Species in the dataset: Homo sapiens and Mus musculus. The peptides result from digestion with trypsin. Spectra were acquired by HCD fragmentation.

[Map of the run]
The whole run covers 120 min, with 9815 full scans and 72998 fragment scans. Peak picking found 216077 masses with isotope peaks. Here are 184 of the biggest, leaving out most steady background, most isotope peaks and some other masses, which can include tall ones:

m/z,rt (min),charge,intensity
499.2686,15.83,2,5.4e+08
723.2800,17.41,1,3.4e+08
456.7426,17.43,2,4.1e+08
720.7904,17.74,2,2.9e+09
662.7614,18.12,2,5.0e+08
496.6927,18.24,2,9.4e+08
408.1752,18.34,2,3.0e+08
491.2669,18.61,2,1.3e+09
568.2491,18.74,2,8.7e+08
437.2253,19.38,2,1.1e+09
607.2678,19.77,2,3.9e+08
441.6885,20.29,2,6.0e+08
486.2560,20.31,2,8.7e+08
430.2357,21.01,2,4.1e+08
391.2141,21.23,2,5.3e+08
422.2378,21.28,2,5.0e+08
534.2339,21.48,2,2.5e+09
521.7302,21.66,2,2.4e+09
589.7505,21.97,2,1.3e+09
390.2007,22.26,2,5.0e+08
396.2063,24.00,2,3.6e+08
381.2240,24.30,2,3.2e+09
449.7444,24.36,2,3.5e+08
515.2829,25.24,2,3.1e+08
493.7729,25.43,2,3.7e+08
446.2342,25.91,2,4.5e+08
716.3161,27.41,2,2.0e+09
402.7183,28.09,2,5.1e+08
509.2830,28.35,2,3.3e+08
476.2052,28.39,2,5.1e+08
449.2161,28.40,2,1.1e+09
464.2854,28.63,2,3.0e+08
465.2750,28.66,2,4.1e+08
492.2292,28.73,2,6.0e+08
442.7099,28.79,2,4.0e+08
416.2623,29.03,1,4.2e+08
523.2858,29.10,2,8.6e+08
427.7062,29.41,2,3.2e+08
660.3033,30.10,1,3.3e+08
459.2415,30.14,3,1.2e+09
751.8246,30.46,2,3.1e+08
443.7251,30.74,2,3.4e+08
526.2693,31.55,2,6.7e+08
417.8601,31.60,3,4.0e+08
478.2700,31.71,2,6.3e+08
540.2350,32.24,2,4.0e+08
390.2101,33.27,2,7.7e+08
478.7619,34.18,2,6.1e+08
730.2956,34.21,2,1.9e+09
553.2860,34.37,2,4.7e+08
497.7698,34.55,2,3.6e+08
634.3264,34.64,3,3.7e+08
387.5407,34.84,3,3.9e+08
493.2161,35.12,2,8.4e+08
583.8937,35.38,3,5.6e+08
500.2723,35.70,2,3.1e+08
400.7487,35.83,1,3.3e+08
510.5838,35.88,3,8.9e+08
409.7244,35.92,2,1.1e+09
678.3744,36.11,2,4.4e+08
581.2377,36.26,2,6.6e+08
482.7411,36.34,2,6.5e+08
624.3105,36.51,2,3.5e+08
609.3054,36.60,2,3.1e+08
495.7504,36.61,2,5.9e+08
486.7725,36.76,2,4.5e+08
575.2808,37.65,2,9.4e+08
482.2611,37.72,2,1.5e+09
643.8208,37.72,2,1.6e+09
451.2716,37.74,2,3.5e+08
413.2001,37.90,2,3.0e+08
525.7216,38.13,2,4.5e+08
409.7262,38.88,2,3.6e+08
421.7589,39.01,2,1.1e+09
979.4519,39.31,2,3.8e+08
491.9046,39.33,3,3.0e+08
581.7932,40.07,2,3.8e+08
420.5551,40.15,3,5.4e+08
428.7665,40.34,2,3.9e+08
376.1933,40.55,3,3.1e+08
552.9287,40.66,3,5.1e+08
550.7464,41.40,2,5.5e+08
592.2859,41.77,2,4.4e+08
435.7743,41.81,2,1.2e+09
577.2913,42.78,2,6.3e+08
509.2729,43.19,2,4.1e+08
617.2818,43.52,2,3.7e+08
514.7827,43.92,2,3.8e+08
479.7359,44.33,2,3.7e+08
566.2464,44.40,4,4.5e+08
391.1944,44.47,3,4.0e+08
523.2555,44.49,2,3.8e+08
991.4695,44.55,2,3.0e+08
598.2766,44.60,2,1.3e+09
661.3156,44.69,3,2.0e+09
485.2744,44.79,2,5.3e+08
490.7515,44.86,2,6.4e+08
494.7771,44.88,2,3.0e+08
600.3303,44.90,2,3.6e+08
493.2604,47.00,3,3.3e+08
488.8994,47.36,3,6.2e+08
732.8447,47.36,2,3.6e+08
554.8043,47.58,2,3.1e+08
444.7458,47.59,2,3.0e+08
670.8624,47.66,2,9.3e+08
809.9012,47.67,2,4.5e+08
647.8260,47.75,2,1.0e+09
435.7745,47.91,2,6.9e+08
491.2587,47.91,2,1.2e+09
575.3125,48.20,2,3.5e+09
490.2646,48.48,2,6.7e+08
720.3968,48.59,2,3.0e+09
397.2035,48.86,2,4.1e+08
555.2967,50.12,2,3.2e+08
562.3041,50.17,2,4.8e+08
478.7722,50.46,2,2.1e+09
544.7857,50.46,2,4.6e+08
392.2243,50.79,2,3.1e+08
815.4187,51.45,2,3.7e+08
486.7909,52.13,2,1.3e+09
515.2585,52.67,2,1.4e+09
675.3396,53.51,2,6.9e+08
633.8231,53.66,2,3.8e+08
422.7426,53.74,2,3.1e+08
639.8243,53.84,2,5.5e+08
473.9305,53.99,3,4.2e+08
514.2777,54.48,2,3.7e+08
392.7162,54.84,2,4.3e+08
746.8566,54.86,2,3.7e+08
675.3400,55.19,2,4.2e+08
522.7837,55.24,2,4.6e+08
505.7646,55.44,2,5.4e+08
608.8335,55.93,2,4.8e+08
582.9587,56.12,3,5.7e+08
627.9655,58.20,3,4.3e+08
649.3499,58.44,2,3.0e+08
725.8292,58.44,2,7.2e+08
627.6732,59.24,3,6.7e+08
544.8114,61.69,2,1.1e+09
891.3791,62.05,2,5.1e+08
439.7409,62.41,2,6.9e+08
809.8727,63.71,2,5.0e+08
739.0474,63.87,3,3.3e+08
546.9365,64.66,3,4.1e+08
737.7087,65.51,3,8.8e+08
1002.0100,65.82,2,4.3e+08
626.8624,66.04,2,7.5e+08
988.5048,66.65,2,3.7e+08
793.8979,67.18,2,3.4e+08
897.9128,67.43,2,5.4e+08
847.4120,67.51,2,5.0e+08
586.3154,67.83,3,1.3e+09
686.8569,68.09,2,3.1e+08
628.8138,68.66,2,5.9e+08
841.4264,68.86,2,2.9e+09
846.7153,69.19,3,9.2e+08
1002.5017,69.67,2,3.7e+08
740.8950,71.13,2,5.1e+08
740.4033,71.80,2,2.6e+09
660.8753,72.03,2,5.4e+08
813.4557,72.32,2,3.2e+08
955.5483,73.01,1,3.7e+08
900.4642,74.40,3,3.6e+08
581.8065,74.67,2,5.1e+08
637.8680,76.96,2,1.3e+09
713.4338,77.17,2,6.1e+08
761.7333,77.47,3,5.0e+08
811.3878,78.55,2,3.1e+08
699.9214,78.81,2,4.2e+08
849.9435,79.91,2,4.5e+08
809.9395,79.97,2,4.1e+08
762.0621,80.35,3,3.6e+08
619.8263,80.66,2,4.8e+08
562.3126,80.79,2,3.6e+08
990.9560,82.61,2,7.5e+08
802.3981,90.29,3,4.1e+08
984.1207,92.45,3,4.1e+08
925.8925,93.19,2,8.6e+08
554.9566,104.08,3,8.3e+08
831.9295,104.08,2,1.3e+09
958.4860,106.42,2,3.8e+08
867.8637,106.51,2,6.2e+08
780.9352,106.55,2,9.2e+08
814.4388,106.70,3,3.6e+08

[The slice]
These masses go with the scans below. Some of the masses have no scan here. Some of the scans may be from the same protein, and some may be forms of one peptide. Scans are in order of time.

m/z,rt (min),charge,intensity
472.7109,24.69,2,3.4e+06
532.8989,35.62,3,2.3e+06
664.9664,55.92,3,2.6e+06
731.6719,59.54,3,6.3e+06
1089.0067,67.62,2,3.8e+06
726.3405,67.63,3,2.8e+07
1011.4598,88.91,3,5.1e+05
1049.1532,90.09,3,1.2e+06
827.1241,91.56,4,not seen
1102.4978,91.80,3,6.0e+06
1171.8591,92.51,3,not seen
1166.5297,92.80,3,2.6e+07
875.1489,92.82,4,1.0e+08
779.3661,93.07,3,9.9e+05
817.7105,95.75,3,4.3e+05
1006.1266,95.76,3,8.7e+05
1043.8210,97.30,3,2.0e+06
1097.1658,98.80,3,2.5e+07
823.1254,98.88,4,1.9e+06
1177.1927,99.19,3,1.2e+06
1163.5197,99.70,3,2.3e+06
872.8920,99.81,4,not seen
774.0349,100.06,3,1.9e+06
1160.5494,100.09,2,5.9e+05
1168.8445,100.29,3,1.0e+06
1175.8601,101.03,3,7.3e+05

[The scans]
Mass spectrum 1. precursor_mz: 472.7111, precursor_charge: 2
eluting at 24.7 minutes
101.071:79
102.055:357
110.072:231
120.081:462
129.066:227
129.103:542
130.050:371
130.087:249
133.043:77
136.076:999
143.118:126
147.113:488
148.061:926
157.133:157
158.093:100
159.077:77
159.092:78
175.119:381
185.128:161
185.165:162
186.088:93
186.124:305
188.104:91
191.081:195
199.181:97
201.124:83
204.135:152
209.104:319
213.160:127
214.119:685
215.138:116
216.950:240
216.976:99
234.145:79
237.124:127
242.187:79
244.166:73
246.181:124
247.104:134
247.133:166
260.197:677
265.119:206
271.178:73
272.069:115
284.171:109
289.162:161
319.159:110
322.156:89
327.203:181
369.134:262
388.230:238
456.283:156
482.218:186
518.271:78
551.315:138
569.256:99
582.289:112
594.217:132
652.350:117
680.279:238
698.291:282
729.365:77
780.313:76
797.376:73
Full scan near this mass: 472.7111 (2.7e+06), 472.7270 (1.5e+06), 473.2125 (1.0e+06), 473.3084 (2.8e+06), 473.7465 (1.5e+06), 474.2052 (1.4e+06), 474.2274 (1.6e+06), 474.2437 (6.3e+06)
Sequences that fit:
#1 AHC[+57.0215]LSEVE [high]
Interpreted peaks: 102.055 Imm-E, 110.072 Imm-H, 130.050 y1-H2O, 133.043 Imm-C(cam), 148.061 y1, 209.104 b2, 247.133 y2, 369.134 b3, 482.218 b4, 569.256 b5, 680.279 b6-H2O, 698.291 b6, 797.376 b7

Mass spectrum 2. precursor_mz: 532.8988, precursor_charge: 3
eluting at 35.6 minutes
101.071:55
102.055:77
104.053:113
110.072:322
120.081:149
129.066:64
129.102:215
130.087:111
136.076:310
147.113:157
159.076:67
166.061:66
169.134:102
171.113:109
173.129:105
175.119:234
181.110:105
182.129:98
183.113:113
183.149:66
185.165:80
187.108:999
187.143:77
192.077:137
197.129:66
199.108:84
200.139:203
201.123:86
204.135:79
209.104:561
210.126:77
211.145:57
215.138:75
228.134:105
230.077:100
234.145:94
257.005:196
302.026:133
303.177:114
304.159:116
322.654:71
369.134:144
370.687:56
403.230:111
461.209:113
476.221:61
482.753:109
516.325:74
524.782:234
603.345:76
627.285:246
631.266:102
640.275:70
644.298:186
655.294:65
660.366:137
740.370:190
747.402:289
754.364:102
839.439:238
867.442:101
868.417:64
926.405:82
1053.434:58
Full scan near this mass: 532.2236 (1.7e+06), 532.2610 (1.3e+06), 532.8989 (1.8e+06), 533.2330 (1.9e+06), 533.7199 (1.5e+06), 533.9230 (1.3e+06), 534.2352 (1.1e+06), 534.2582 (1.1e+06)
Sequences that fit:
#1 AHC[+57.0215]LSEVEHDTMPA [medium]
Interpreted peaks: 102.055 Imm-E, 104.053 Imm-M, 110.072 Imm-H, 181.110 a2, 187.108 y2, 209.104 b2, 369.134 b3, 631.266 b11-H2O^2, 640.275 b11^2, 926.405 b8

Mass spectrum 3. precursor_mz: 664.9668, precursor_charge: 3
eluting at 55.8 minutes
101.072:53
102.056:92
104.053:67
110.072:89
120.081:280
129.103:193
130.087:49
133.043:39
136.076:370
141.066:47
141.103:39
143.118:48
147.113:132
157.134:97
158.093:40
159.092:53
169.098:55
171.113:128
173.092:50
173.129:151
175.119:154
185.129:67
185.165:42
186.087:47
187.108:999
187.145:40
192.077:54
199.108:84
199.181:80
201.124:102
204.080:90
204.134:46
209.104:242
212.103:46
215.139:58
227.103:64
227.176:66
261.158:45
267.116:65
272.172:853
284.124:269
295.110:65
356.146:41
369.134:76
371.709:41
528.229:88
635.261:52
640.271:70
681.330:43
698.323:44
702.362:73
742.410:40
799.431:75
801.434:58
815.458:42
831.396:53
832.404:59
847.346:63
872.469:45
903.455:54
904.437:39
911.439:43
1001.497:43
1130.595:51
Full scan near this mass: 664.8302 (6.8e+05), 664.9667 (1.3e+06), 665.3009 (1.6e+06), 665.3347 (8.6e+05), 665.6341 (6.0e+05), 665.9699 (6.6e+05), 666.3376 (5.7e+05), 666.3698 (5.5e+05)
Sequences that fit:
#1 AHC[+57.0215]LSEVEHDTMPADLPA [medium]
Interpreted peaks: 102.056 Imm-E, 104.053 Imm-M, 110.072 Imm-H, 133.043 Imm-C(cam), 169.098 y2-H2O, 187.108 y2, 209.104 b2, 284.124 int. PAD, 369.134 b3, 640.271 b11^2, 847.346 b15^2

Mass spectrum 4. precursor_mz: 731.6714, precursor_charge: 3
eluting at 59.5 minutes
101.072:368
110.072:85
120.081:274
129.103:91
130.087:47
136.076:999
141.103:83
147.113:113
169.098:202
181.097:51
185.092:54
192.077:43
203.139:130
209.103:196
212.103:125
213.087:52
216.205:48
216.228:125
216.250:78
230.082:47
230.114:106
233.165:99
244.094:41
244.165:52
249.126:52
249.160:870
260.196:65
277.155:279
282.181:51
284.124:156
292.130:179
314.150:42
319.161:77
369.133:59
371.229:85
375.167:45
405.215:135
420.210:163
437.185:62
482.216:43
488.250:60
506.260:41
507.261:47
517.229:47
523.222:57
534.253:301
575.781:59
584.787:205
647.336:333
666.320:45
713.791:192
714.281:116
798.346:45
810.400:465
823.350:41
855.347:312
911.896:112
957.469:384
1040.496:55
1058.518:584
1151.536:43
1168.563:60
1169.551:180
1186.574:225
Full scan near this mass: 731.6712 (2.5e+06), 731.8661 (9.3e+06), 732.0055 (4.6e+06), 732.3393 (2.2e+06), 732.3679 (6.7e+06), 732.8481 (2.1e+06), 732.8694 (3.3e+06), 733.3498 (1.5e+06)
Relative to scan 1, this peptide measures about 1248.58 Da heavier. The peaks in common include that scan's b2, b3 and b4.
Sequences that fit:
#1 AHC[+57.0215]LSEVEHDTM[+15.9949]PADLPAIA [medium]
#2 AHC[+57.0215]LSEVEH[+15.9949]DTMPADLPAIA [very low]
The peaks do not settle the modification site.
Interpreted peaks (first sequence): 110.072 Imm-H, 203.139 y2, 209.103 b2, 369.133 b3, 371.229 y4, 482.216 b4, 713.791 b12^2, 855.347 b15^2, 911.896 b16^2

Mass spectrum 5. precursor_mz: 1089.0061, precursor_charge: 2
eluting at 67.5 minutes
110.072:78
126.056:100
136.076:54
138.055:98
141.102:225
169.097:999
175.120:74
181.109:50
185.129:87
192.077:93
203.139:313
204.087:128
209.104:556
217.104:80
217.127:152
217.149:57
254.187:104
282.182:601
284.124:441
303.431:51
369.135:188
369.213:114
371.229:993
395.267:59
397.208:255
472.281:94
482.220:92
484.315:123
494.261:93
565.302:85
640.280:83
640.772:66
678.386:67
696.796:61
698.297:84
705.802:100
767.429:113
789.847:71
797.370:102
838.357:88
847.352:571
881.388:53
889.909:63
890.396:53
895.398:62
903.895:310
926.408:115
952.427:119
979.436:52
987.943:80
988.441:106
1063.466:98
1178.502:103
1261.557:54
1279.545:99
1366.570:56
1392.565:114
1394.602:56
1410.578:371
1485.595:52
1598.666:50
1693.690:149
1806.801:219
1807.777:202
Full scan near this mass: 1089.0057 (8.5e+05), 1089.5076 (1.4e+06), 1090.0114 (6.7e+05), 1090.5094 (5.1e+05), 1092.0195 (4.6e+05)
Relative to scan 1, this peptide measures about 1232.59 Da heavier. Shared peaks include scan 1's b2, b3, b4, b6 and b7.
Sequences that fit:
#1 AHC[+57.0215]LSEVEHDTMPADLPAIA [high]
Interpreted peaks: 110.072 Imm-H, 141.102 int. PA-CO, 169.097 int. PA, 181.109 a2, 185.129 y2-H2O, 203.139 y2, 209.104 b2, 282.182 int. LPA, 284.124 int. PAD, 369.135 b3, 371.229 y4, 395.267 int. LPAI, 397.208 int. PADL, 482.220 b4, 484.315 y5, 494.261 int. PADLP, 565.302 int. PADLPA, 640.280 b11^2, 696.796 b12-H2O^2, 698.297 b6, 705.802 b12^2, 767.429 y8, 789.847 b14^2, 797.370 b7, 838.357 b15-H2O^2, 847.352 b15^2, 903.895 b16^2, 926.408 b8, 952.427 b17^2, 987.943 b18^2, 988.441 b18^2+i, 1063.466 b9, 1178.502 b10, 1279.545 b11, 1392.565 b12-H2O, 1410.578 b12, 1693.690 b15, 1806.801 b16

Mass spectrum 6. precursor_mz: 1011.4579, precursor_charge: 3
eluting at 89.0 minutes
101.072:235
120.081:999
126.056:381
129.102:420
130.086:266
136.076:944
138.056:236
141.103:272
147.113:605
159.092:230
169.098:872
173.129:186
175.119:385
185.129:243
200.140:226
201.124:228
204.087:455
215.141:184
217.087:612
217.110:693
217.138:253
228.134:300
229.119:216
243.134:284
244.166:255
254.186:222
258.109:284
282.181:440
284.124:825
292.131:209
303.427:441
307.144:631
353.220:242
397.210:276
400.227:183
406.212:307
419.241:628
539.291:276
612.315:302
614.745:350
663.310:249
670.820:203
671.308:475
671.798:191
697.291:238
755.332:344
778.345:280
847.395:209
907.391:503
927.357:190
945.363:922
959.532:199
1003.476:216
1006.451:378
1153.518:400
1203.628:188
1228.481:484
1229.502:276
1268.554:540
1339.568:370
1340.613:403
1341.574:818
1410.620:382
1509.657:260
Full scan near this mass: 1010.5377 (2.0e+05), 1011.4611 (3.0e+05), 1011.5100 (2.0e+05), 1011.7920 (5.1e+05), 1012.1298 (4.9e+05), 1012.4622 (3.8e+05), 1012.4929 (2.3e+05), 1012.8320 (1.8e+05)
Sequences that fit:
#1 SEVEHDTM[+15.9949]PADLPAIAADFVEDQEVC[+57.0215]K [high]
Interpreted peaks: 101.072 Imm-Q, 120.081 Imm-F, 129.102 y1-H2O, 130.086 y1-NH3, 147.113 y1, 258.109 int. AAD, 282.181 int. LPA, 284.124 int. PAD, 307.144 y2, 353.220 int. PAIA, 397.210 int. PADL, 406.212 y3, 614.745 b11^2, 663.310 y5, 697.291 b6, 755.332 b14^2, 778.345 y6, 847.395 b16^2, 907.391 y7, 927.357 b8-H2O, 945.363 b8, 1006.451 y8, 1153.518 y9, 1228.481 b11, 1268.554 y10, 1339.568 y11, 1341.574 b12, 1410.620 y12, 1509.657 b14

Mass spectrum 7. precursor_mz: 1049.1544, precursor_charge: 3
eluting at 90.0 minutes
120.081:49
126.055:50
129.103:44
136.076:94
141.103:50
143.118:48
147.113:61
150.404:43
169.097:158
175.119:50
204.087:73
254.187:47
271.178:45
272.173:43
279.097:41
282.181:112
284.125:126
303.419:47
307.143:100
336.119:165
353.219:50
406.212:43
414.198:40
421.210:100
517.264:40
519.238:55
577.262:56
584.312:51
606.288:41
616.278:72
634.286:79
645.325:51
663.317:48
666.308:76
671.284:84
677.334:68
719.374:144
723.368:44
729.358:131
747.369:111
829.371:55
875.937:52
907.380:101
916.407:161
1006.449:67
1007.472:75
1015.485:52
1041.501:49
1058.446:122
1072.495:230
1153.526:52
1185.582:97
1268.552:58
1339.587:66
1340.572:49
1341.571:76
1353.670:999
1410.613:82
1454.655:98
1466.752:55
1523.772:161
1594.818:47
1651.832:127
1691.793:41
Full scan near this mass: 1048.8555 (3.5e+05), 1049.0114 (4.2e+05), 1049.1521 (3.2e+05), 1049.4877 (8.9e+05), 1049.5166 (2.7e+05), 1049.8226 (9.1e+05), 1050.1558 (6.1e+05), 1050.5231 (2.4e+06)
Compared with scan 6, the neutral mass is about 113.09 Da heavier. Shared peaks include scan 6's y3, y5, y7, y8, y9, y10, y11 and y12. Moved by the same mass, divided by the ion's charge: scan 6's b8 to 1058.446 (b9 here), b11 to 1341.571 (b12 here), b11^2 to 671.284 (b12^2 here), b12 to 1454.655 (b13 here).
Sequences that fit:
#1 LSEVEHDTM[+15.9949]PADLPAIAADFVEDQEVC[+57.0215]K [medium]
#2 LSEVEH[+15.9949]DTMPADLPAIAADFVEDQEVC[+57.0215]K [very low]
The peaks do not settle the modification site.
Interpreted peaks (first sequence): 120.081 Imm-F, 129.103 y1-H2O, 147.113 y1, 282.181 int. LPA, 284.125 int. PAD, 307.143 y2, 353.219 int. PAIA, 406.212 y3, 577.262 y9^2, 663.317 y5, 671.284 b12^2, 677.334 b6-H2O, 907.380 y7, 1006.449 y8, 1058.446 b9, 1153.526 y9, 1268.552 y10, 1339.587 y11, 1341.571 b12, 1410.613 y12, 1454.655 b13, 1691.793 y15

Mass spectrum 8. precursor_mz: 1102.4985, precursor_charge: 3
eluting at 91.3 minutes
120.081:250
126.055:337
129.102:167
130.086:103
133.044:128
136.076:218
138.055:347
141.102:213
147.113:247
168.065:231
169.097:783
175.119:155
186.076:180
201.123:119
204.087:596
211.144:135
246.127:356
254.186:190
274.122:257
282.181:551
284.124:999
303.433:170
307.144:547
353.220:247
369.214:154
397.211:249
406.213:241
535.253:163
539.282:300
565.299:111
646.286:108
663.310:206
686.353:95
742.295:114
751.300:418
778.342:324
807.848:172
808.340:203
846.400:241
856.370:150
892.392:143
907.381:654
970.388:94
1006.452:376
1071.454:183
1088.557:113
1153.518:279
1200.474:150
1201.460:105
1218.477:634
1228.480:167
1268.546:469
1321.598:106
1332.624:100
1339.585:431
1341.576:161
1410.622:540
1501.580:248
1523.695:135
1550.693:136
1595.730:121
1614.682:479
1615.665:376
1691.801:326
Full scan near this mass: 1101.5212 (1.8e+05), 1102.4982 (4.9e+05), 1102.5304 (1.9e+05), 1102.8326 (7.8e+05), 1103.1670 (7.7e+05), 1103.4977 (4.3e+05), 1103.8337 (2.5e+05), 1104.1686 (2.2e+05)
Against scan 6, this peptide measures about 273.12 Da heavier. Shared peaks include that scan's y5, y6, y7, y8, y9, y10, y11 and y12. Shifted by that mass, divided by the ion's charge: that scan's b8 to 1218.477 (b10 here), b11 to 1501.580 (b13 here), b11^2 to 751.300 (b13^2 here), b12 to 1614.682 (b14 here).
Sequences that fit:
#1 C[+57.0215]LSEVEHDTM[+15.9949]PADLPAIAADFVEDQEVC[+57.0215]K [high]
Interpreted peaks: 120.081 Imm-F, 129.102 y1-H2O, 130.086 y1-NH3, 133.044 a1, 141.102 int. PA-CO, 147.113 y1, 169.097 int. PA, 201.123 int. LS, 211.144 int. LP, 246.127 a2, 274.122 b2, 282.181 int. LPA, 284.124 int. PAD, 307.144 y2, 353.220 int. PAIA, 397.211 int. PADL, 406.213 y3, 535.253 y4, 539.282 int. PAIAAD, 565.299 int. PADLPA, 646.286 y5-NH3, 663.310 y5, 742.295 b13-H2O^2, 751.300 b13^2, 778.342 y6, 807.848 b14^2, 846.400 y15^2, 856.370 b15^2, 907.381 y7, 970.388 b8, 1006.452 y8, 1071.454 b9, 1153.518 y9, 1200.474 b10-H2O, 1218.477 b10, 1268.546 y10, 1339.585 y11, 1410.622 y12, 1501.580 b13, 1523.695 y13, 1614.682 b14, 1691.801 y15

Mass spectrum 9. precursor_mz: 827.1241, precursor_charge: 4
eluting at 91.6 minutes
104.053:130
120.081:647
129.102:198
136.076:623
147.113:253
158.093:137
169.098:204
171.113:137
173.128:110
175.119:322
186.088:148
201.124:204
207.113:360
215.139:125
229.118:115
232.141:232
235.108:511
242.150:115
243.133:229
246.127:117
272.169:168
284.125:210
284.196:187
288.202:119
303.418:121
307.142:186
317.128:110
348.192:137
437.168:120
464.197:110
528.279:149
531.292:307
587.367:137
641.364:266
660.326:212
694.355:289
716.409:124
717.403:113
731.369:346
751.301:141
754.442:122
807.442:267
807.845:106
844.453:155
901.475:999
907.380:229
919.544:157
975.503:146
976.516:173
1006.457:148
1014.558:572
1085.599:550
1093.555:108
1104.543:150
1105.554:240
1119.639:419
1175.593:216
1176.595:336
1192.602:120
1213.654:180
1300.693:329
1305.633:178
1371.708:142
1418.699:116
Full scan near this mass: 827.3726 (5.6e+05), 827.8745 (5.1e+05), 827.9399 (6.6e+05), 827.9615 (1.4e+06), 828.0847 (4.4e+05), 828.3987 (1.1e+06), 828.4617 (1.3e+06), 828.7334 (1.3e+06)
Same neutral mass as scan 8, in a different charge state and at about the same time. Shared peaks include scan 8's b13^2, b14^2, y1, y2, y7 and y8.
Sequences that fit:
#1 C[+57.0215]LSEVEHDTM[+15.9949]PADLPAIAADFVEDQEVC[+57.0215]K [low]
#2 C[+57.0215]LSEVEH[+15.9949]DTMPADLPAIAADFVEDQEVC[+57.0215]K [very low]
The peaks do not settle the modification site.
Interpreted peaks (first sequence): 104.053 Imm-M, 120.081 Imm-F, 129.102 y1-H2O, 147.113 y1, 246.127 a2, 307.142 y2, 751.301 b13^2, 807.845 b14^2, 907.380 y7, 1006.457 y8

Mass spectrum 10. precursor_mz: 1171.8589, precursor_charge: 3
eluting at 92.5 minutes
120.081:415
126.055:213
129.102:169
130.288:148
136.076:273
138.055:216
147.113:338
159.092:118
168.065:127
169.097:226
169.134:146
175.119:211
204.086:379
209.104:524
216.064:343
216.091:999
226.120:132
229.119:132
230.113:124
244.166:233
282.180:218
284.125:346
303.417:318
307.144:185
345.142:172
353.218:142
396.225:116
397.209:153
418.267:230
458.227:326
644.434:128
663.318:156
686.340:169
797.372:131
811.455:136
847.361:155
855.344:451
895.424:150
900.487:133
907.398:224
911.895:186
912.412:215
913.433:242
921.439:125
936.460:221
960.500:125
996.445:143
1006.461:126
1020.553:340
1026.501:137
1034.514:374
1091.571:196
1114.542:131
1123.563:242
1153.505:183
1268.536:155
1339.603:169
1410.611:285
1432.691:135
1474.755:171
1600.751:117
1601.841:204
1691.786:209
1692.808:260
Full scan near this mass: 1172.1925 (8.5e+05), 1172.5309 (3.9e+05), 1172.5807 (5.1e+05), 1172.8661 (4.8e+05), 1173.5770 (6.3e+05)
Compared with scan 8, the neutral mass is about 208.08 Da heavier. Recurring here: that scan's y5, y7, y8, y9, y10, y11, y12 and y15. Shifted by that mass, divided by the ion's charge: that scan's b13^2 to 855.344 (b15^2 here), b14^2 to 911.895 (b16^2 here).
Sequences that fit:
#1 AHC[+57.0215]LSEVEHDTM[+15.9949]PADLPAIAADFVEDQEVC[+57.0215]K [fairly high]
Interpreted peaks: 120.081 Imm-F, 129.102 y1-H2O, 147.113 y1, 209.104 b2, 282.180 int. LPA, 284.125 int. PAD, 307.144 y2, 353.218 int. PAIA, 397.209 int. PADL, 663.318 y5, 797.372 b7, 855.344 b15^2, 907.398 y7, 911.895 b16^2, 1006.461 y8, 1153.505 y9, 1268.536 y10, 1339.603 y11, 1410.611 y12, 1691.786 y15

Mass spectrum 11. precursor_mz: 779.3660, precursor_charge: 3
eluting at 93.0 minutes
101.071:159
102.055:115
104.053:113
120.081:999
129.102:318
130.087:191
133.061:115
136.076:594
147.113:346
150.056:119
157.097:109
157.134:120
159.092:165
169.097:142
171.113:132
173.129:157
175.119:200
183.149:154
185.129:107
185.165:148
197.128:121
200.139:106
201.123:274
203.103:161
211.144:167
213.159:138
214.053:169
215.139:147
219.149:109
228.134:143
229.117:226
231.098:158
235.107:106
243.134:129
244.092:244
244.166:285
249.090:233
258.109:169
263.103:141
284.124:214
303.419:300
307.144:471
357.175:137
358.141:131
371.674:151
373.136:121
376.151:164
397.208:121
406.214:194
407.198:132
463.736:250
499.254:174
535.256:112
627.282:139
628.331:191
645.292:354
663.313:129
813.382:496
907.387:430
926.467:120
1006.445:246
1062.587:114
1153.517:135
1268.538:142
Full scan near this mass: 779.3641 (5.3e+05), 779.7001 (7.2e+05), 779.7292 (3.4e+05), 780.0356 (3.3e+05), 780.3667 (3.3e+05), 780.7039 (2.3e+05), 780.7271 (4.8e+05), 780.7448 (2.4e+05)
Compared with scan 6, the neutral mass is about 696.28 Da lighter. The peaks in common include scan 6's y1, y2, y3, y5, y7, y8, y9 and y10. Shifted by that mass: that scan's b8 to 249.090 (b2 here), b12 to 645.292 (b6 here), b14 to 813.382 (b8 here).
Sequences that fit:
#1 TM[+15.9949]PADLPAIAADFVEDQEVC[+57.0215]K [high]
Interpreted peaks: 101.071 Imm-Q, 102.055 Imm-E, 104.053 Imm-M, 120.081 Imm-F, 129.102 y1-H2O, 130.087 y1-NH3, 147.113 y1, 249.090 b2, 258.109 int. AAD, 284.124 int. PAD, 307.144 y2, 357.175 int. QEV, 373.136 int. EDQ, 397.208 int. PADL, 406.214 y3, 535.256 y4, 627.282 b6-H2O, 645.292 b6, 663.313 y5, 813.382 b8, 907.387 y7, 926.467 b9, 1006.445 y8, 1153.517 y9, 1268.538 y10

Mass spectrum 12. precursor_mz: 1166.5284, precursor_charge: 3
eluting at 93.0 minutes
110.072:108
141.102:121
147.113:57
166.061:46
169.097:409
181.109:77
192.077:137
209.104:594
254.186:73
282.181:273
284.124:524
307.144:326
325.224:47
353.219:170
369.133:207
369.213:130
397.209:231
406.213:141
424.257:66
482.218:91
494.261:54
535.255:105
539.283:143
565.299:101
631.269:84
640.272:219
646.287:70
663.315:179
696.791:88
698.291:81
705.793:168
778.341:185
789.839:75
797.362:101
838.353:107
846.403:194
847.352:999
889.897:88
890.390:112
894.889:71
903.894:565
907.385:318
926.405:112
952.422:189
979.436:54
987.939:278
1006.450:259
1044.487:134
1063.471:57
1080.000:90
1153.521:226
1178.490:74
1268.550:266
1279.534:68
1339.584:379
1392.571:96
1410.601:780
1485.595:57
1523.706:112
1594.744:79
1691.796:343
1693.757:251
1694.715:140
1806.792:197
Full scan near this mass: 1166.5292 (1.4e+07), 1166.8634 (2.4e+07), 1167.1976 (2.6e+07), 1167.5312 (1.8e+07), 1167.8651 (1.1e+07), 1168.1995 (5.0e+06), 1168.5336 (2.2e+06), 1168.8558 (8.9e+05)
Relative to scan 10, the neutral mass is about 15.99 Da lighter. Recurring here: scan 10's y2, y5, y7, y8, y9, y10, y11 and y15. Shifted by that mass, divided by the ion's charge: scan 10's b15^2 to 847.352, b16^2 to 903.894.
Sequences that fit:
#1 AHC[+57.0215]LSEVEHDTMPADLPAIAADFVEDQEVC[+57.0215]K [high]
Interpreted peaks: 110.072 Imm-H, 141.102 int. PA-CO, 147.113 y1, 169.097 int. PA, 181.109 a2, 209.104 b2, 282.181 int. LPA, 284.124 int. PAD, 307.144 y2, 353.219 int. PAIA, 369.133 b3, 397.209 int. PADL, 406.213 y3, 424.257 int. PAIAA, 482.218 b4, 494.261 int. PADLP, 535.255 y4, 539.283 int. PAIAAD, 565.299 int. PADLPA, 631.269 b11-H2O^2, 640.272 b11^2, 646.287 y5-NH3, 663.315 y5, 696.791 b12-H2O^2, 698.291 b6, 705.793 b12^2, 778.341 y6, 789.839 b14^2, 797.362 b7, 838.353 b15-H2O^2, 846.403 y15^2, 847.352 b15^2, 894.889 b16-H2O^2, 903.894 b16^2, 907.385 y7, 926.405 b8, 952.422 b17^2, 987.939 b18^2, 1006.450 y8, 1044.487 b19^2, 1063.471 b9, 1080.000 b20^2, 1153.521 y9, 1178.490 b10, 1268.550 y10, 1279.534 b11, 1339.584 y11, 1392.571 b12-H2O, 1523.706 y13, 1594.744 y14, 1691.796 y15, 1806.792 b16

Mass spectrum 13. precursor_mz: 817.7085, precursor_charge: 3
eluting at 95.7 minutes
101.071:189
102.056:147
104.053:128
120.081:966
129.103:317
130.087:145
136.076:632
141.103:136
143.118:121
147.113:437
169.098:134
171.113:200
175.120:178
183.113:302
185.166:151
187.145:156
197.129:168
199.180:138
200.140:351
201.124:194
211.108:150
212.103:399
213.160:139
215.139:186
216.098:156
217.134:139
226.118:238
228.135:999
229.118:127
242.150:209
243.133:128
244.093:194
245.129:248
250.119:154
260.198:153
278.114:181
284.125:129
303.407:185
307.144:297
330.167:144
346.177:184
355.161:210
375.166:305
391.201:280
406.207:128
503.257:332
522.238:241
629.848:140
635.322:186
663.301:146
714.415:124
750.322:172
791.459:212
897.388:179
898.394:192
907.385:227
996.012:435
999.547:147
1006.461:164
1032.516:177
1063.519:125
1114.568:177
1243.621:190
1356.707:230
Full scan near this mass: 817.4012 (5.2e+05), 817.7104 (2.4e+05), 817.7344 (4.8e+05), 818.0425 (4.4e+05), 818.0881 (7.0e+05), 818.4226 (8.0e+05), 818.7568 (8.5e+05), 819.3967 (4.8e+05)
Sequences that fit:
#1 DTM[+15.9949]PADLPAIAADFVEDQEVC[+57.0215]K [low]
Interpreted peaks: 101.071 Imm-Q, 102.056 Imm-E, 104.053 Imm-M, 120.081 Imm-F, 129.103 y1-H2O, 130.087 y1-NH3, 147.113 y1, 307.144 y2, 406.207 y3, 663.301 y5, 907.385 y7, 1006.461 y8

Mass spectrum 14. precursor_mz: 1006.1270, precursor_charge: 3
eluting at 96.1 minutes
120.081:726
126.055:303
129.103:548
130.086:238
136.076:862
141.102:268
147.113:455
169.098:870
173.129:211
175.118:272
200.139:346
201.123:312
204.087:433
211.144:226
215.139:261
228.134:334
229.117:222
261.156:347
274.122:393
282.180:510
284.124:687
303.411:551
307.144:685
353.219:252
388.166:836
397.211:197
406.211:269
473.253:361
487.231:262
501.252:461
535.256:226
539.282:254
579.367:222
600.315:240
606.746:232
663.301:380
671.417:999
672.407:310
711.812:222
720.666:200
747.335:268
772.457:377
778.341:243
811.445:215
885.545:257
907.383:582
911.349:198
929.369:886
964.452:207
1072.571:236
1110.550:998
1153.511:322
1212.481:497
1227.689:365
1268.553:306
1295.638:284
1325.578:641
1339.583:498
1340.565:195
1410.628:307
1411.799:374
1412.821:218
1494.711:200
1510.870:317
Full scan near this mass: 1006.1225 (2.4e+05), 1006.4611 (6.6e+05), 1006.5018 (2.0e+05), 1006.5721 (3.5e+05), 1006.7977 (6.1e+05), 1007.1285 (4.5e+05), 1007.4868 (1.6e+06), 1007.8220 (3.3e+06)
Compared with scan 6, the neutral mass is about 15.99 Da lighter. The peaks in common include that scan's y2, y3, y6, y7, y9, y10, y11 and y12. Shifted by that mass, divided by the ion's charge: that scan's b8 to 929.369, b11 to 1212.481, b11^2 to 606.746, b12 to 1325.578, b14^2 to 747.335.
Sequences that fit:
#1 SEVEHDTMPADLPAIAADFVEDQEVC[+57.0215]K [high]
Interpreted peaks: 120.081 Imm-F, 129.103 y1-H2O, 130.086 y1-NH3, 147.113 y1, 282.180 int. LPA, 284.124 int. PAD, 307.144 y2, 353.219 int. PAIA, 397.211 int. PADL, 406.211 y3, 535.256 y4, 539.282 int. PAIAAD, 606.746 b11^2, 711.812 b13^2, 747.335 b14^2, 778.341 y6, 907.383 y7, 911.349 b8-H2O, 929.369 b8, 1153.511 y9, 1212.481 b11, 1268.553 y10, 1325.578 b12, 1339.583 y11, 1410.628 y12

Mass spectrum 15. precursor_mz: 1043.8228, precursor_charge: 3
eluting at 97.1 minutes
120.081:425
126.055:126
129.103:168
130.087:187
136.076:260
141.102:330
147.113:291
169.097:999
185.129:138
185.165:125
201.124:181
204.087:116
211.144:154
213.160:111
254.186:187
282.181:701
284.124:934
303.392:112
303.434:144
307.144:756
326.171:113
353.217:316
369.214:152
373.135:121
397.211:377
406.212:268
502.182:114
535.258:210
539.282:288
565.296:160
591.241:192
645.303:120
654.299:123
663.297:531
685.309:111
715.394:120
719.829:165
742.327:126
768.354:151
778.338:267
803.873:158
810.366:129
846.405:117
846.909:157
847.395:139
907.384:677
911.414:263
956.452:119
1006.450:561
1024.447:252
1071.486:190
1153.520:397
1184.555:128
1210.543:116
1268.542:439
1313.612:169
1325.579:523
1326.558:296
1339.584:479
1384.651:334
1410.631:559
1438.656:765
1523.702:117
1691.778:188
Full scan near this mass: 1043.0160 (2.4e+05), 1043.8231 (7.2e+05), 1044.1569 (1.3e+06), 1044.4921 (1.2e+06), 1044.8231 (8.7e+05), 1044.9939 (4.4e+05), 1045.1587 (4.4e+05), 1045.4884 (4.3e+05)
Compared with scan 14, this peptide measures about 113.09 Da heavier. Shared peaks include that scan's y3, y4, y6, y7, y9, y10, y11 and y12. Moved by the same mass, divided by the ion's charge: that scan's b11 to 1325.579 (b12 here), b11^2 to 663.297 (b12^2 here), b12 to 1438.656 (b13 here), b13^2 to 768.354 (b14^2 here), b14^2 to 803.873 (b15^2 here).
Sequences that fit:
#1 LSEVEHDTMPADLPAIAADFVEDQEVC[+57.0215]K [fairly high]
Interpreted peaks: 120.081 Imm-F, 129.103 y1-H2O, 130.087 y1-NH3, 141.102 int. PA-CO, 147.113 y1, 169.097 int. PA, 185.129 int. AI, 201.124 b2, 211.144 int. LP, 282.181 int. LPA, 284.124 int. PAD, 307.144 y2, 326.171 int. DLP, 353.217 int. PAIA, 373.135 int. EDQ, 397.211 int. PADL, 406.212 y3, 502.182 int. EDQE, 535.258 y4, 539.282 int. PAIAAD, 565.296 int. PADLPA, 645.303 y5-H2O, 663.297 b12^2, 719.829 b13^2, 768.354 b14^2, 778.338 y6, 803.873 b15^2, 810.366 b7, 846.405 y15^2, 846.909 y15^2+i, 907.384 y7, 911.414 b8, 1006.450 y8, 1024.447 b9-H2O, 1153.520 y9, 1210.543 b11, 1268.542 y10, 1325.579 b12, 1339.584 y11, 1410.631 y12, 1438.656 b13, 1523.702 y13, 1691.778 y15

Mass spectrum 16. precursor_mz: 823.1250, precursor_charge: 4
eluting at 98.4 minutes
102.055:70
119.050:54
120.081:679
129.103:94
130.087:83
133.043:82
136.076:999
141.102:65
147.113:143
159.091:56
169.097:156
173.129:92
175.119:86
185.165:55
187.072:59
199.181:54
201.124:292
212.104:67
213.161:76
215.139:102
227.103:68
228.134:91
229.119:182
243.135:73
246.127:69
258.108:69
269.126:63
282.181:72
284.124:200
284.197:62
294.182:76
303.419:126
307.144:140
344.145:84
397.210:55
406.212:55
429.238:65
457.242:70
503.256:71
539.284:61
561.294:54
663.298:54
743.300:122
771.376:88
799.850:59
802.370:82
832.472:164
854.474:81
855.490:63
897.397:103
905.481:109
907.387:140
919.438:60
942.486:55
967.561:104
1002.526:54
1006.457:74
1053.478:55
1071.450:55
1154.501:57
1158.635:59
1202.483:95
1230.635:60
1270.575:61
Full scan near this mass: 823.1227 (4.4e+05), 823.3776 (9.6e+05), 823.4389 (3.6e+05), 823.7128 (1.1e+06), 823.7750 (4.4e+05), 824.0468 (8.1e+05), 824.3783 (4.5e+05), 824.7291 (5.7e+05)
Compared with scan 8, this peptide measures about 16.00 Da lighter. The peaks in common include scan 8's b9, y1, y2, y3, y7 and y8. Moved by the same mass, divided by the ion's charge: that scan's b10 to 1202.483, b13^2 to 743.300, b14^2 to 799.850.
Sequences that fit:
#1 C[+57.0215]LSEVEHDTMPADLPAIAADFVEDQEVC[+57.0215]K [fairly high]
Interpreted peaks: 102.055 Imm-E, 120.081 Imm-F, 129.103 y1-H2O, 130.087 y1-NH3, 133.043 a1, 147.113 y1, 246.127 a2, 258.108 int. AAD, 282.181 int. LPA, 284.124 int. PAD, 307.144 y2, 344.145 int. VED, 397.210 int. PADL, 406.212 y3, 429.238 int. LSEV, 539.284 int. PAIAAD, 743.300 b13^2, 799.850 b14^2, 907.387 y7, 1006.457 y8, 1071.450 b9, 1202.483 b10

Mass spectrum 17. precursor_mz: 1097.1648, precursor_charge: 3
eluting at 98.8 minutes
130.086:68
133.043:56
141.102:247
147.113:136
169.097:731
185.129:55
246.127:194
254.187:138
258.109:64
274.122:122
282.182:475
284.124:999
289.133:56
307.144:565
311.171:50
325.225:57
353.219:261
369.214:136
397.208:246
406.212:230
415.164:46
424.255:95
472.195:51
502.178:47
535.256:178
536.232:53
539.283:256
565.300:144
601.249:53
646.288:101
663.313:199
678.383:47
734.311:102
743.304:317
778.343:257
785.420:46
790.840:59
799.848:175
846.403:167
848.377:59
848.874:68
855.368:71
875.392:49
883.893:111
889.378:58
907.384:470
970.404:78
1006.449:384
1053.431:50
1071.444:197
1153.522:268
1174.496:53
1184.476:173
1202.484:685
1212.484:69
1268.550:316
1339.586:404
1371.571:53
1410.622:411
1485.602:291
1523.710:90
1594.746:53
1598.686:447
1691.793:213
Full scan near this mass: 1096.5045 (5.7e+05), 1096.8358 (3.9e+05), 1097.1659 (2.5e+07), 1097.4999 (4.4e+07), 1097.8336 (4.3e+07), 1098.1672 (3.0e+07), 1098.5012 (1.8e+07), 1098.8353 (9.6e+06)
The same neutral mass as scan 16, in a different charge state and at about the same time. Shared peaks include that scan's b10, b13^2, b14^2, y1, y2, y3, y7 and y8.
Sequences that fit:
#1 C[+57.0215]LSEVEHDTMPADLPAIAADFVEDQEVC[+57.0215]K [high]
Interpreted peaks: 130.086 y1-NH3, 133.043 a1, 141.102 int. PA-CO, 147.113 y1, 169.097 int. PA, 185.129 int. AI, 246.127 a2, 258.109 int. QE, 274.122 b2, 282.182 int. LPA, 284.124 int. PAD, 289.133 y2-H2O, 307.144 y2, 353.219 int. PAIA, 397.208 int. PADL, 406.212 y3, 415.164 int. MPAD, 424.255 int. PAIAA, 502.178 int. EDQE, 535.256 y4, 539.283 int. PAIAAD, 565.300 int. PADLPA, 646.288 y5-NH3, 663.313 y5, 743.304 b13^2, 778.343 y6, 790.840 b14-H2O^2, 799.848 b14^2, 846.403 y15^2, 848.377 b15^2, 848.874 b15^2+i, 855.368 b7, 883.893 b16^2, 889.378 y7-H2O, 907.384 y7, 970.404 b8, 1006.449 y8, 1053.431 b9-H2O, 1071.444 b9, 1153.522 y9, 1174.496 a10, 1184.476 b10-H2O, 1202.484 b10, 1268.550 y10, 1339.586 y11, 1410.622 y12, 1485.602 b13, 1523.710 y13, 1594.746 y14, 1598.686 b14, 1691.793 y15

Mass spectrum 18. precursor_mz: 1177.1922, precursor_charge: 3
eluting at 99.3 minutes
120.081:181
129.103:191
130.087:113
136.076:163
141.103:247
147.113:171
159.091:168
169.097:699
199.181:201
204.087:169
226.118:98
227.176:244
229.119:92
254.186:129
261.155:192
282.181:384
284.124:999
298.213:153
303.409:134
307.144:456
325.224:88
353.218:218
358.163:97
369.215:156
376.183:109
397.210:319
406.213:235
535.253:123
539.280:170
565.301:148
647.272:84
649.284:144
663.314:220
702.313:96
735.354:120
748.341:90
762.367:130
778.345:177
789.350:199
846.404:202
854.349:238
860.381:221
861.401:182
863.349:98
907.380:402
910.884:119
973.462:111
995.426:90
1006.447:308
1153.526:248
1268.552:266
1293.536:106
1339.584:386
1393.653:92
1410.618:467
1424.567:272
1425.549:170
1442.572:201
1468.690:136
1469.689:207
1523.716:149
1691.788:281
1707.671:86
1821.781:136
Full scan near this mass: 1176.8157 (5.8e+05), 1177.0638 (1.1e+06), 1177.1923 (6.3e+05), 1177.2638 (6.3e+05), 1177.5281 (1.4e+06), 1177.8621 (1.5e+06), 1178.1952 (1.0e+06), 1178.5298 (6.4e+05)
Relative to scan 12, the neutral mass is about 31.99 Da heavier. Recurring here: that scan's y7, y8, y9, y10, y11, y13, y15 and y15^2. Moved by the same mass, divided by the ion's charge: that scan's b15^2 to 863.349.
Sequences that fit:
#1 AHC[+57.0215]LSEVEHDTM[+31.9898]PADLPAIAADFVEDQEVC[+57.0215]K [low]
Interpreted peaks: 120.081 Imm-F, 129.103 y1-H2O, 130.087 y1-NH3, 141.103 int. PA-CO, 147.113 y1, 169.097 int. PA, 229.119 int. EV, 282.181 int. LPA, 284.124 int. PAD, 307.144 y2, 353.218 int. PAIA, 358.163 int. EVE, 397.210 int. PADL, 406.213 y3, 535.253 y4, 539.280 int. PAIAAD, 565.301 int. PADLPA, 663.314 y5, 762.367 y13^2, 778.345 y6, 789.350 y14-NH3^2, 846.404 y15^2, 854.349 b15-H2O^2, 863.349 b15^2, 907.380 y7, 910.884 b16-H2O^2, 1006.447 y8, 1153.526 y9, 1268.552 y10, 1339.584 y11, 1410.618 y12, 1424.567 b12-H2O, 1442.572 b12, 1523.716 y13, 1691.788 y15, 1707.671 b15-H2O

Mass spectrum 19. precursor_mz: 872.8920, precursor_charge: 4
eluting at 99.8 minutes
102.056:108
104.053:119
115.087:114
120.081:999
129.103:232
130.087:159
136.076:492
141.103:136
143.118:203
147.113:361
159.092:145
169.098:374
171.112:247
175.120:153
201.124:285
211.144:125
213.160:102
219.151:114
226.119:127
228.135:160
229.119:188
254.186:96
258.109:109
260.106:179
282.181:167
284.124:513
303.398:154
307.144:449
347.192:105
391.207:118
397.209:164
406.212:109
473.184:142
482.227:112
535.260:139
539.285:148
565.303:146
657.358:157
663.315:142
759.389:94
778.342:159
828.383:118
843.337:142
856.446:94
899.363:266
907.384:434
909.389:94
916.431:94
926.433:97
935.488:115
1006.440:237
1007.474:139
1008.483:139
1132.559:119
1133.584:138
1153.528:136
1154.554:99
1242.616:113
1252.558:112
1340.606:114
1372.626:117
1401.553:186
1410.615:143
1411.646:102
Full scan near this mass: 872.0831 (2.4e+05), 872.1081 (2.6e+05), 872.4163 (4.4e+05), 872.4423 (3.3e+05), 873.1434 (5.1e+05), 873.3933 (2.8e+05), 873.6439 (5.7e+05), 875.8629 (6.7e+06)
Sequences that fit:
#1 AHC[+47.9847]LSEVEHDTMPADLPAIAADFVEDQEVC[+57.0215]K [very low]
Interpreted peaks: 102.056 Imm-E, 104.053 Imm-M, 120.081 Imm-F, 129.103 y1-H2O, 130.087 y1-NH3, 147.113 y1, 258.109 int. AAD, 282.181 int. LPA, 284.124 int. PAD, 307.144 y2, 397.209 int. PADL, 406.212 y3, 473.184 b4, 535.260 y4, 539.285 int. PAIAAD, 565.303 int. PADLPA, 663.315 y5, 778.342 y6, 828.383 b23^3, 899.363 b16^2, 907.384 y7, 1006.440 y8, 1153.528 y9, 1401.553 b12, 1410.615 y12

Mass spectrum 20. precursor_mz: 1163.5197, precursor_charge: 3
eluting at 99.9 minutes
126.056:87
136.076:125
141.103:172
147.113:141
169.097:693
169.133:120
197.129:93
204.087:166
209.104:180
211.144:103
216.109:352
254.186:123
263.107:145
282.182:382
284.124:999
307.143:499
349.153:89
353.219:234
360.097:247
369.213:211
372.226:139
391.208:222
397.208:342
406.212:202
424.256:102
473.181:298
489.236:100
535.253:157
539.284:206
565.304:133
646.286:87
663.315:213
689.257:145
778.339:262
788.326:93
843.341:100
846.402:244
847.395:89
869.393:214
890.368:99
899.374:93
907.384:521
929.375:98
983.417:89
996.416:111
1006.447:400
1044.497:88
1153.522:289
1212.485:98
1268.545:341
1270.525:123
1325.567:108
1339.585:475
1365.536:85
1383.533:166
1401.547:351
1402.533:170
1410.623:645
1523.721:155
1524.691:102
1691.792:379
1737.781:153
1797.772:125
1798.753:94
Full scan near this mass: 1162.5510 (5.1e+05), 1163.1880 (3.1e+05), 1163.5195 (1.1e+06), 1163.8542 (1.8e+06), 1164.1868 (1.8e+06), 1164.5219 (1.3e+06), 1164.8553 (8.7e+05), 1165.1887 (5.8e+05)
Relative to scan 12, this peptide measures about 9.03 Da lighter. The peaks in common include scan 12's y7, y8, y9, y10, y11, y13, y15 and y15^2. Moved by the same mass, divided by the ion's charge: scan 12's b3 to 360.097, b4 to 473.181, b6 to 689.257, b7 to 788.326, b16^2 to 899.374.
Sequences that fit:
#1 AHC[+47.9847]LSEVEHDTMPADLPAIAADFVEDQEVC[+57.0215]K [fairly high]
Interpreted peaks: 141.103 int. PA-CO, 147.113 y1, 169.097 int. PA, 209.104 b2, 211.144 int. LP, 282.182 int. LPA, 284.124 int. PAD, 307.143 y2, 353.219 int. PAIA, 360.097 b3, 397.208 int. PADL, 406.212 y3, 424.256 int. PAIAA, 473.181 b4, 535.253 y4, 539.284 int. PAIAAD, 646.286 y5-NH3, 663.315 y5, 689.257 b6, 778.339 y6, 788.326 b7, 846.402 y15^2, 890.368 y7-NH3, 899.374 b16^2, 907.384 y7, 983.417 b18^2, 1006.447 y8, 1044.497 y19^2, 1153.522 y9, 1268.545 y10, 1339.585 y11, 1383.533 b12-H2O, 1401.547 b12, 1410.623 y12, 1523.721 y13, 1691.792 y15

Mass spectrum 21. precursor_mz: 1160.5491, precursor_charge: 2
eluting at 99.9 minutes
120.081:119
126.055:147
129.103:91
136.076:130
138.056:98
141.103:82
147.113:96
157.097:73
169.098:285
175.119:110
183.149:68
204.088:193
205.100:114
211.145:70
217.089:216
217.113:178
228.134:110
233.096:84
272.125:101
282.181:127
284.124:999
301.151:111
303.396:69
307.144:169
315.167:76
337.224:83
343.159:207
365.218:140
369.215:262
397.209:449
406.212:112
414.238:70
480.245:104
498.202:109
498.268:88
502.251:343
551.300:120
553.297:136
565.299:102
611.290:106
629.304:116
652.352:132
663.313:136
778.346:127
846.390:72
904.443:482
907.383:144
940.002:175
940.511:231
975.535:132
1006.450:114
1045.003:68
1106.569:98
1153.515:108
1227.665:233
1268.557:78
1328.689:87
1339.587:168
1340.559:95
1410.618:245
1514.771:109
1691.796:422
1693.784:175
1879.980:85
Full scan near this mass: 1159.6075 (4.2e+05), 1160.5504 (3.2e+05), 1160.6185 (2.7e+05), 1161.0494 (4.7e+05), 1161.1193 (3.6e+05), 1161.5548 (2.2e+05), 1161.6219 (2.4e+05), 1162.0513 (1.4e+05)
Compared with scan 11, the neutral mass is about 15.99 Da lighter. The peaks in common include that scan's y1, y2, y3, y5, y7, y8, y9 and y10. Shifted by that mass: that scan's b2 to 233.096, b6 to 629.304.
Sequences that fit:
#1 TMPADLPAIAADFVEDQEVC[+57.0215]K [high]
Interpreted peaks: 120.081 Imm-F, 129.103 y1-H2O, 147.113 y1, 205.100 a2, 233.096 b2, 282.181 int. LPA, 284.124 int. PAD, 307.144 y2, 397.209 int. PADL, 406.212 y3, 498.202 b5-H2O, 565.299 int. PADLPA, 611.290 b6-H2O, 629.304 b6, 663.313 y5, 778.346 y6, 846.390 y15^2, 907.383 y7, 1006.450 y8, 1153.515 y9, 1268.557 y10, 1339.587 y11, 1410.618 y12, 1691.796 y15

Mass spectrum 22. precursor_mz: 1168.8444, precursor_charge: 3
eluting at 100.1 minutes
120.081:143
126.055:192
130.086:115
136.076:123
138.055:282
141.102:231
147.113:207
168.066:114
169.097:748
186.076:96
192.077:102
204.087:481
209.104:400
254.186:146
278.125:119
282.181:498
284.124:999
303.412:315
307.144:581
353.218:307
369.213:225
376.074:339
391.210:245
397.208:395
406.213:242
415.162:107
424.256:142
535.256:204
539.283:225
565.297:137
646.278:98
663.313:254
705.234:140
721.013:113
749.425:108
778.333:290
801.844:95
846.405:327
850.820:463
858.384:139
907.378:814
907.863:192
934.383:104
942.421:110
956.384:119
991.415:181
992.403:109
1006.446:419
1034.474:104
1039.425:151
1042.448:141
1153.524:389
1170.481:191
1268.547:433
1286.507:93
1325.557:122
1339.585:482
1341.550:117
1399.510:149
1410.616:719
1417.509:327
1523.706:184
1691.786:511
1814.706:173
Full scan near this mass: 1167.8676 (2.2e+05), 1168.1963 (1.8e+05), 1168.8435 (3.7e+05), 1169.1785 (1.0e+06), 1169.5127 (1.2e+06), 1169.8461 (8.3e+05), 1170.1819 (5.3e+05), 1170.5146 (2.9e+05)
Against scan 10, this peptide measures about 9.04 Da lighter. Recurring here: that scan's y5, y7, y8, y9, y10, y11, y12 and y15. Shifted by that mass, divided by the ion's charge: that scan's b15^2 to 850.820.
Sequences that fit:
#1 AHC[+47.9847]LSEVEHDTM[+15.9949]PADLPAIAADFVEDQEVC[+57.0215]K [medium]
#2 AHC[+47.9847]LSEVEH[+15.9949]DTMPADLPAIAADFVEDQEVC[+57.0215]K [very low]
The peaks do not settle the modification site.
Interpreted peaks (first sequence): 120.081 Imm-F, 130.086 y1-NH3, 141.102 int. PA-CO, 147.113 y1, 169.097 int. PA, 209.104 b2, 282.181 int. LPA, 284.124 int. PAD, 307.144 y2, 353.218 int. PAIA, 397.208 int. PADL, 406.213 y3, 424.256 int. PAIAA, 535.256 y4, 539.283 int. PAIAAD, 565.297 int. PADLPA, 646.278 y5-NH3, 663.313 y5, 778.333 y6, 846.405 y15^2, 850.820 b15^2, 907.378 y7, 991.415 b18^2, 1006.446 y8, 1153.524 y9, 1268.547 y10, 1339.585 y11, 1399.510 b12-H2O, 1410.616 y12, 1523.706 y13, 1691.786 y15

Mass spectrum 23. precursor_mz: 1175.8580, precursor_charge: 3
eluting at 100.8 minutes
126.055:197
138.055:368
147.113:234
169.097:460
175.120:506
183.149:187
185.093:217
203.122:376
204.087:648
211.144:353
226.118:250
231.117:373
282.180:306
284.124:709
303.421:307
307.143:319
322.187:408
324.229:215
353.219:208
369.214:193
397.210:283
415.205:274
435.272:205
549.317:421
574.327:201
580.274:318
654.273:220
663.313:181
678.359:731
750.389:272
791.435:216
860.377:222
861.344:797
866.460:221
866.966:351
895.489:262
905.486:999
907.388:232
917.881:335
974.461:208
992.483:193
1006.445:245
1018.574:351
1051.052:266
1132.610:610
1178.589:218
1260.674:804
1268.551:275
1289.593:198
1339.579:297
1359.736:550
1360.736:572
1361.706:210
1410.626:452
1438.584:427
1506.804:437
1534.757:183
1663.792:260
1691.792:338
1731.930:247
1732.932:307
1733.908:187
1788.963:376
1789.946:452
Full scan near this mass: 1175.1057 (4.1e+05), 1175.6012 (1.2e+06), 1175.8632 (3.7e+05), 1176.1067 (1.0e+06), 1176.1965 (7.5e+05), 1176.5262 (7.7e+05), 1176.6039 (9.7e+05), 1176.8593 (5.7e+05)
Sequences that fit: no peptide assigned

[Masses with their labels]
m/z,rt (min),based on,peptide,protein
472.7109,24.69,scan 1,AHC[+57.0215]LSEVE,Alb
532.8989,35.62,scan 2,AHC[+57.0215]LSEVEHDTMPA (uncertain),"Alb, if the peptide is right"
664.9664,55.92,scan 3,AHC[+57.0215]LSEVEHDTMPADLPA (uncertain),"Alb, if the peptide is right"
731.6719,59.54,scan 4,AHC[+57.0215]LSEVEHDTM[+15.9949]PADLPAIA (site uncertain),Alb
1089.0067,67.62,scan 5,AHC[+57.0215]LSEVEHDTMPADLPAIA,Alb
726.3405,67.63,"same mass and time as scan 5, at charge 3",AHC[+57.0215]LSEVEHDTMPADLPAIA,Alb
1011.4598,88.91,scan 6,SEVEHDTM[+15.9949]PADLPAIAADFVEDQEVC[+57.0215]K,Alb
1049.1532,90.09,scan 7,LSEVEHDTM[+15.9949]PADLPAIAADFVEDQEVC[+57.0215]K (site uncertain),Alb
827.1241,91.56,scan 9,C[+57.0215]LSEVEHDTM[+15.9949]PADLPAIAADFVEDQEVC[+57.0215]K (uncertain),"Alb, if the peptide is right"
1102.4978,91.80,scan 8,C[+57.0215]LSEVEHDTM[+15.9949]PADLPAIAADFVEDQEVC[+57.0215]K,Alb
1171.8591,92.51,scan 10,AHC[+57.0215]LSEVEHDTM[+15.9949]PADLPAIAADFVEDQEVC[+57.0215]K,Alb
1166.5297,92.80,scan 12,AHC[+57.0215]LSEVEHDTMPADLPAIAADFVEDQEVC[+57.0215]K,Alb
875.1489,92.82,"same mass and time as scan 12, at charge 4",AHC[+57.0215]LSEVEHDTMPADLPAIAADFVEDQEVC[+57.0215]K,Alb
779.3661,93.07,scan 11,TM[+15.9949]PADLPAIAADFVEDQEVC[+57.0215]K,Alb
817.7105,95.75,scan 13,DTM[+15.9949]PADLPAIAADFVEDQEVC[+57.0215]K (only a guess),"Alb, if the peptide is right"
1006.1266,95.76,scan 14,SEVEHDTMPADLPAIAADFVEDQEVC[+57.0215]K,Alb
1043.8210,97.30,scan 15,LSEVEHDTMPADLPAIAADFVEDQEVC[+57.0215]K,Alb
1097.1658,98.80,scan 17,C[+57.0215]LSEVEHDTMPADLPAIAADFVEDQEVC[+57.0215]K,Alb
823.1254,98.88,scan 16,C[+57.0215]LSEVEHDTMPADLPAIAADFVEDQEVC[+57.0215]K,Alb
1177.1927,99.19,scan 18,AHC[+57.0215]LSEVEHDTM[+31.9898]PADLPAIAADFVEDQEVC[+57.0215]K (uncertain),"Alb, if the peptide is right"
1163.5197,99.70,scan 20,AHC[+47.9847]LSEVEHDTMPADLPAIAADFVEDQEVC[+57.0215]K,Alb
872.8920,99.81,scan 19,AHC[+47.9847]LSEVEHDTMPADLPAIAADFVEDQEVC[+57.0215]K (only a guess),"Alb, if the peptide is right"
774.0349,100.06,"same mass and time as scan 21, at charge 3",TMPADLPAIAADFVEDQEVC[+57.0215]K,Alb
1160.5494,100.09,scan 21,TMPADLPAIAADFVEDQEVC[+57.0215]K,Alb
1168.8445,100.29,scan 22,AHC[+47.9847]LSEVEHDTM[+15.9949]PADLPAIAADFVEDQEVC[+57.0215]K (uncertain),"Alb, if the peptide is right"
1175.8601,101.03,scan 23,unknown,-

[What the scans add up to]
- Scans 1, 4, 5, 6, 7, 8, 10, 11, 12, 14, 15, 16, 17, 20 and 21: 7 peptides of Albumin (Alb, P07724, Mus musculus). These scans cover residues 311-341 of its 608 residues. Scans 2, 3, 9, 13, 18, 19 and 22 may belong here too.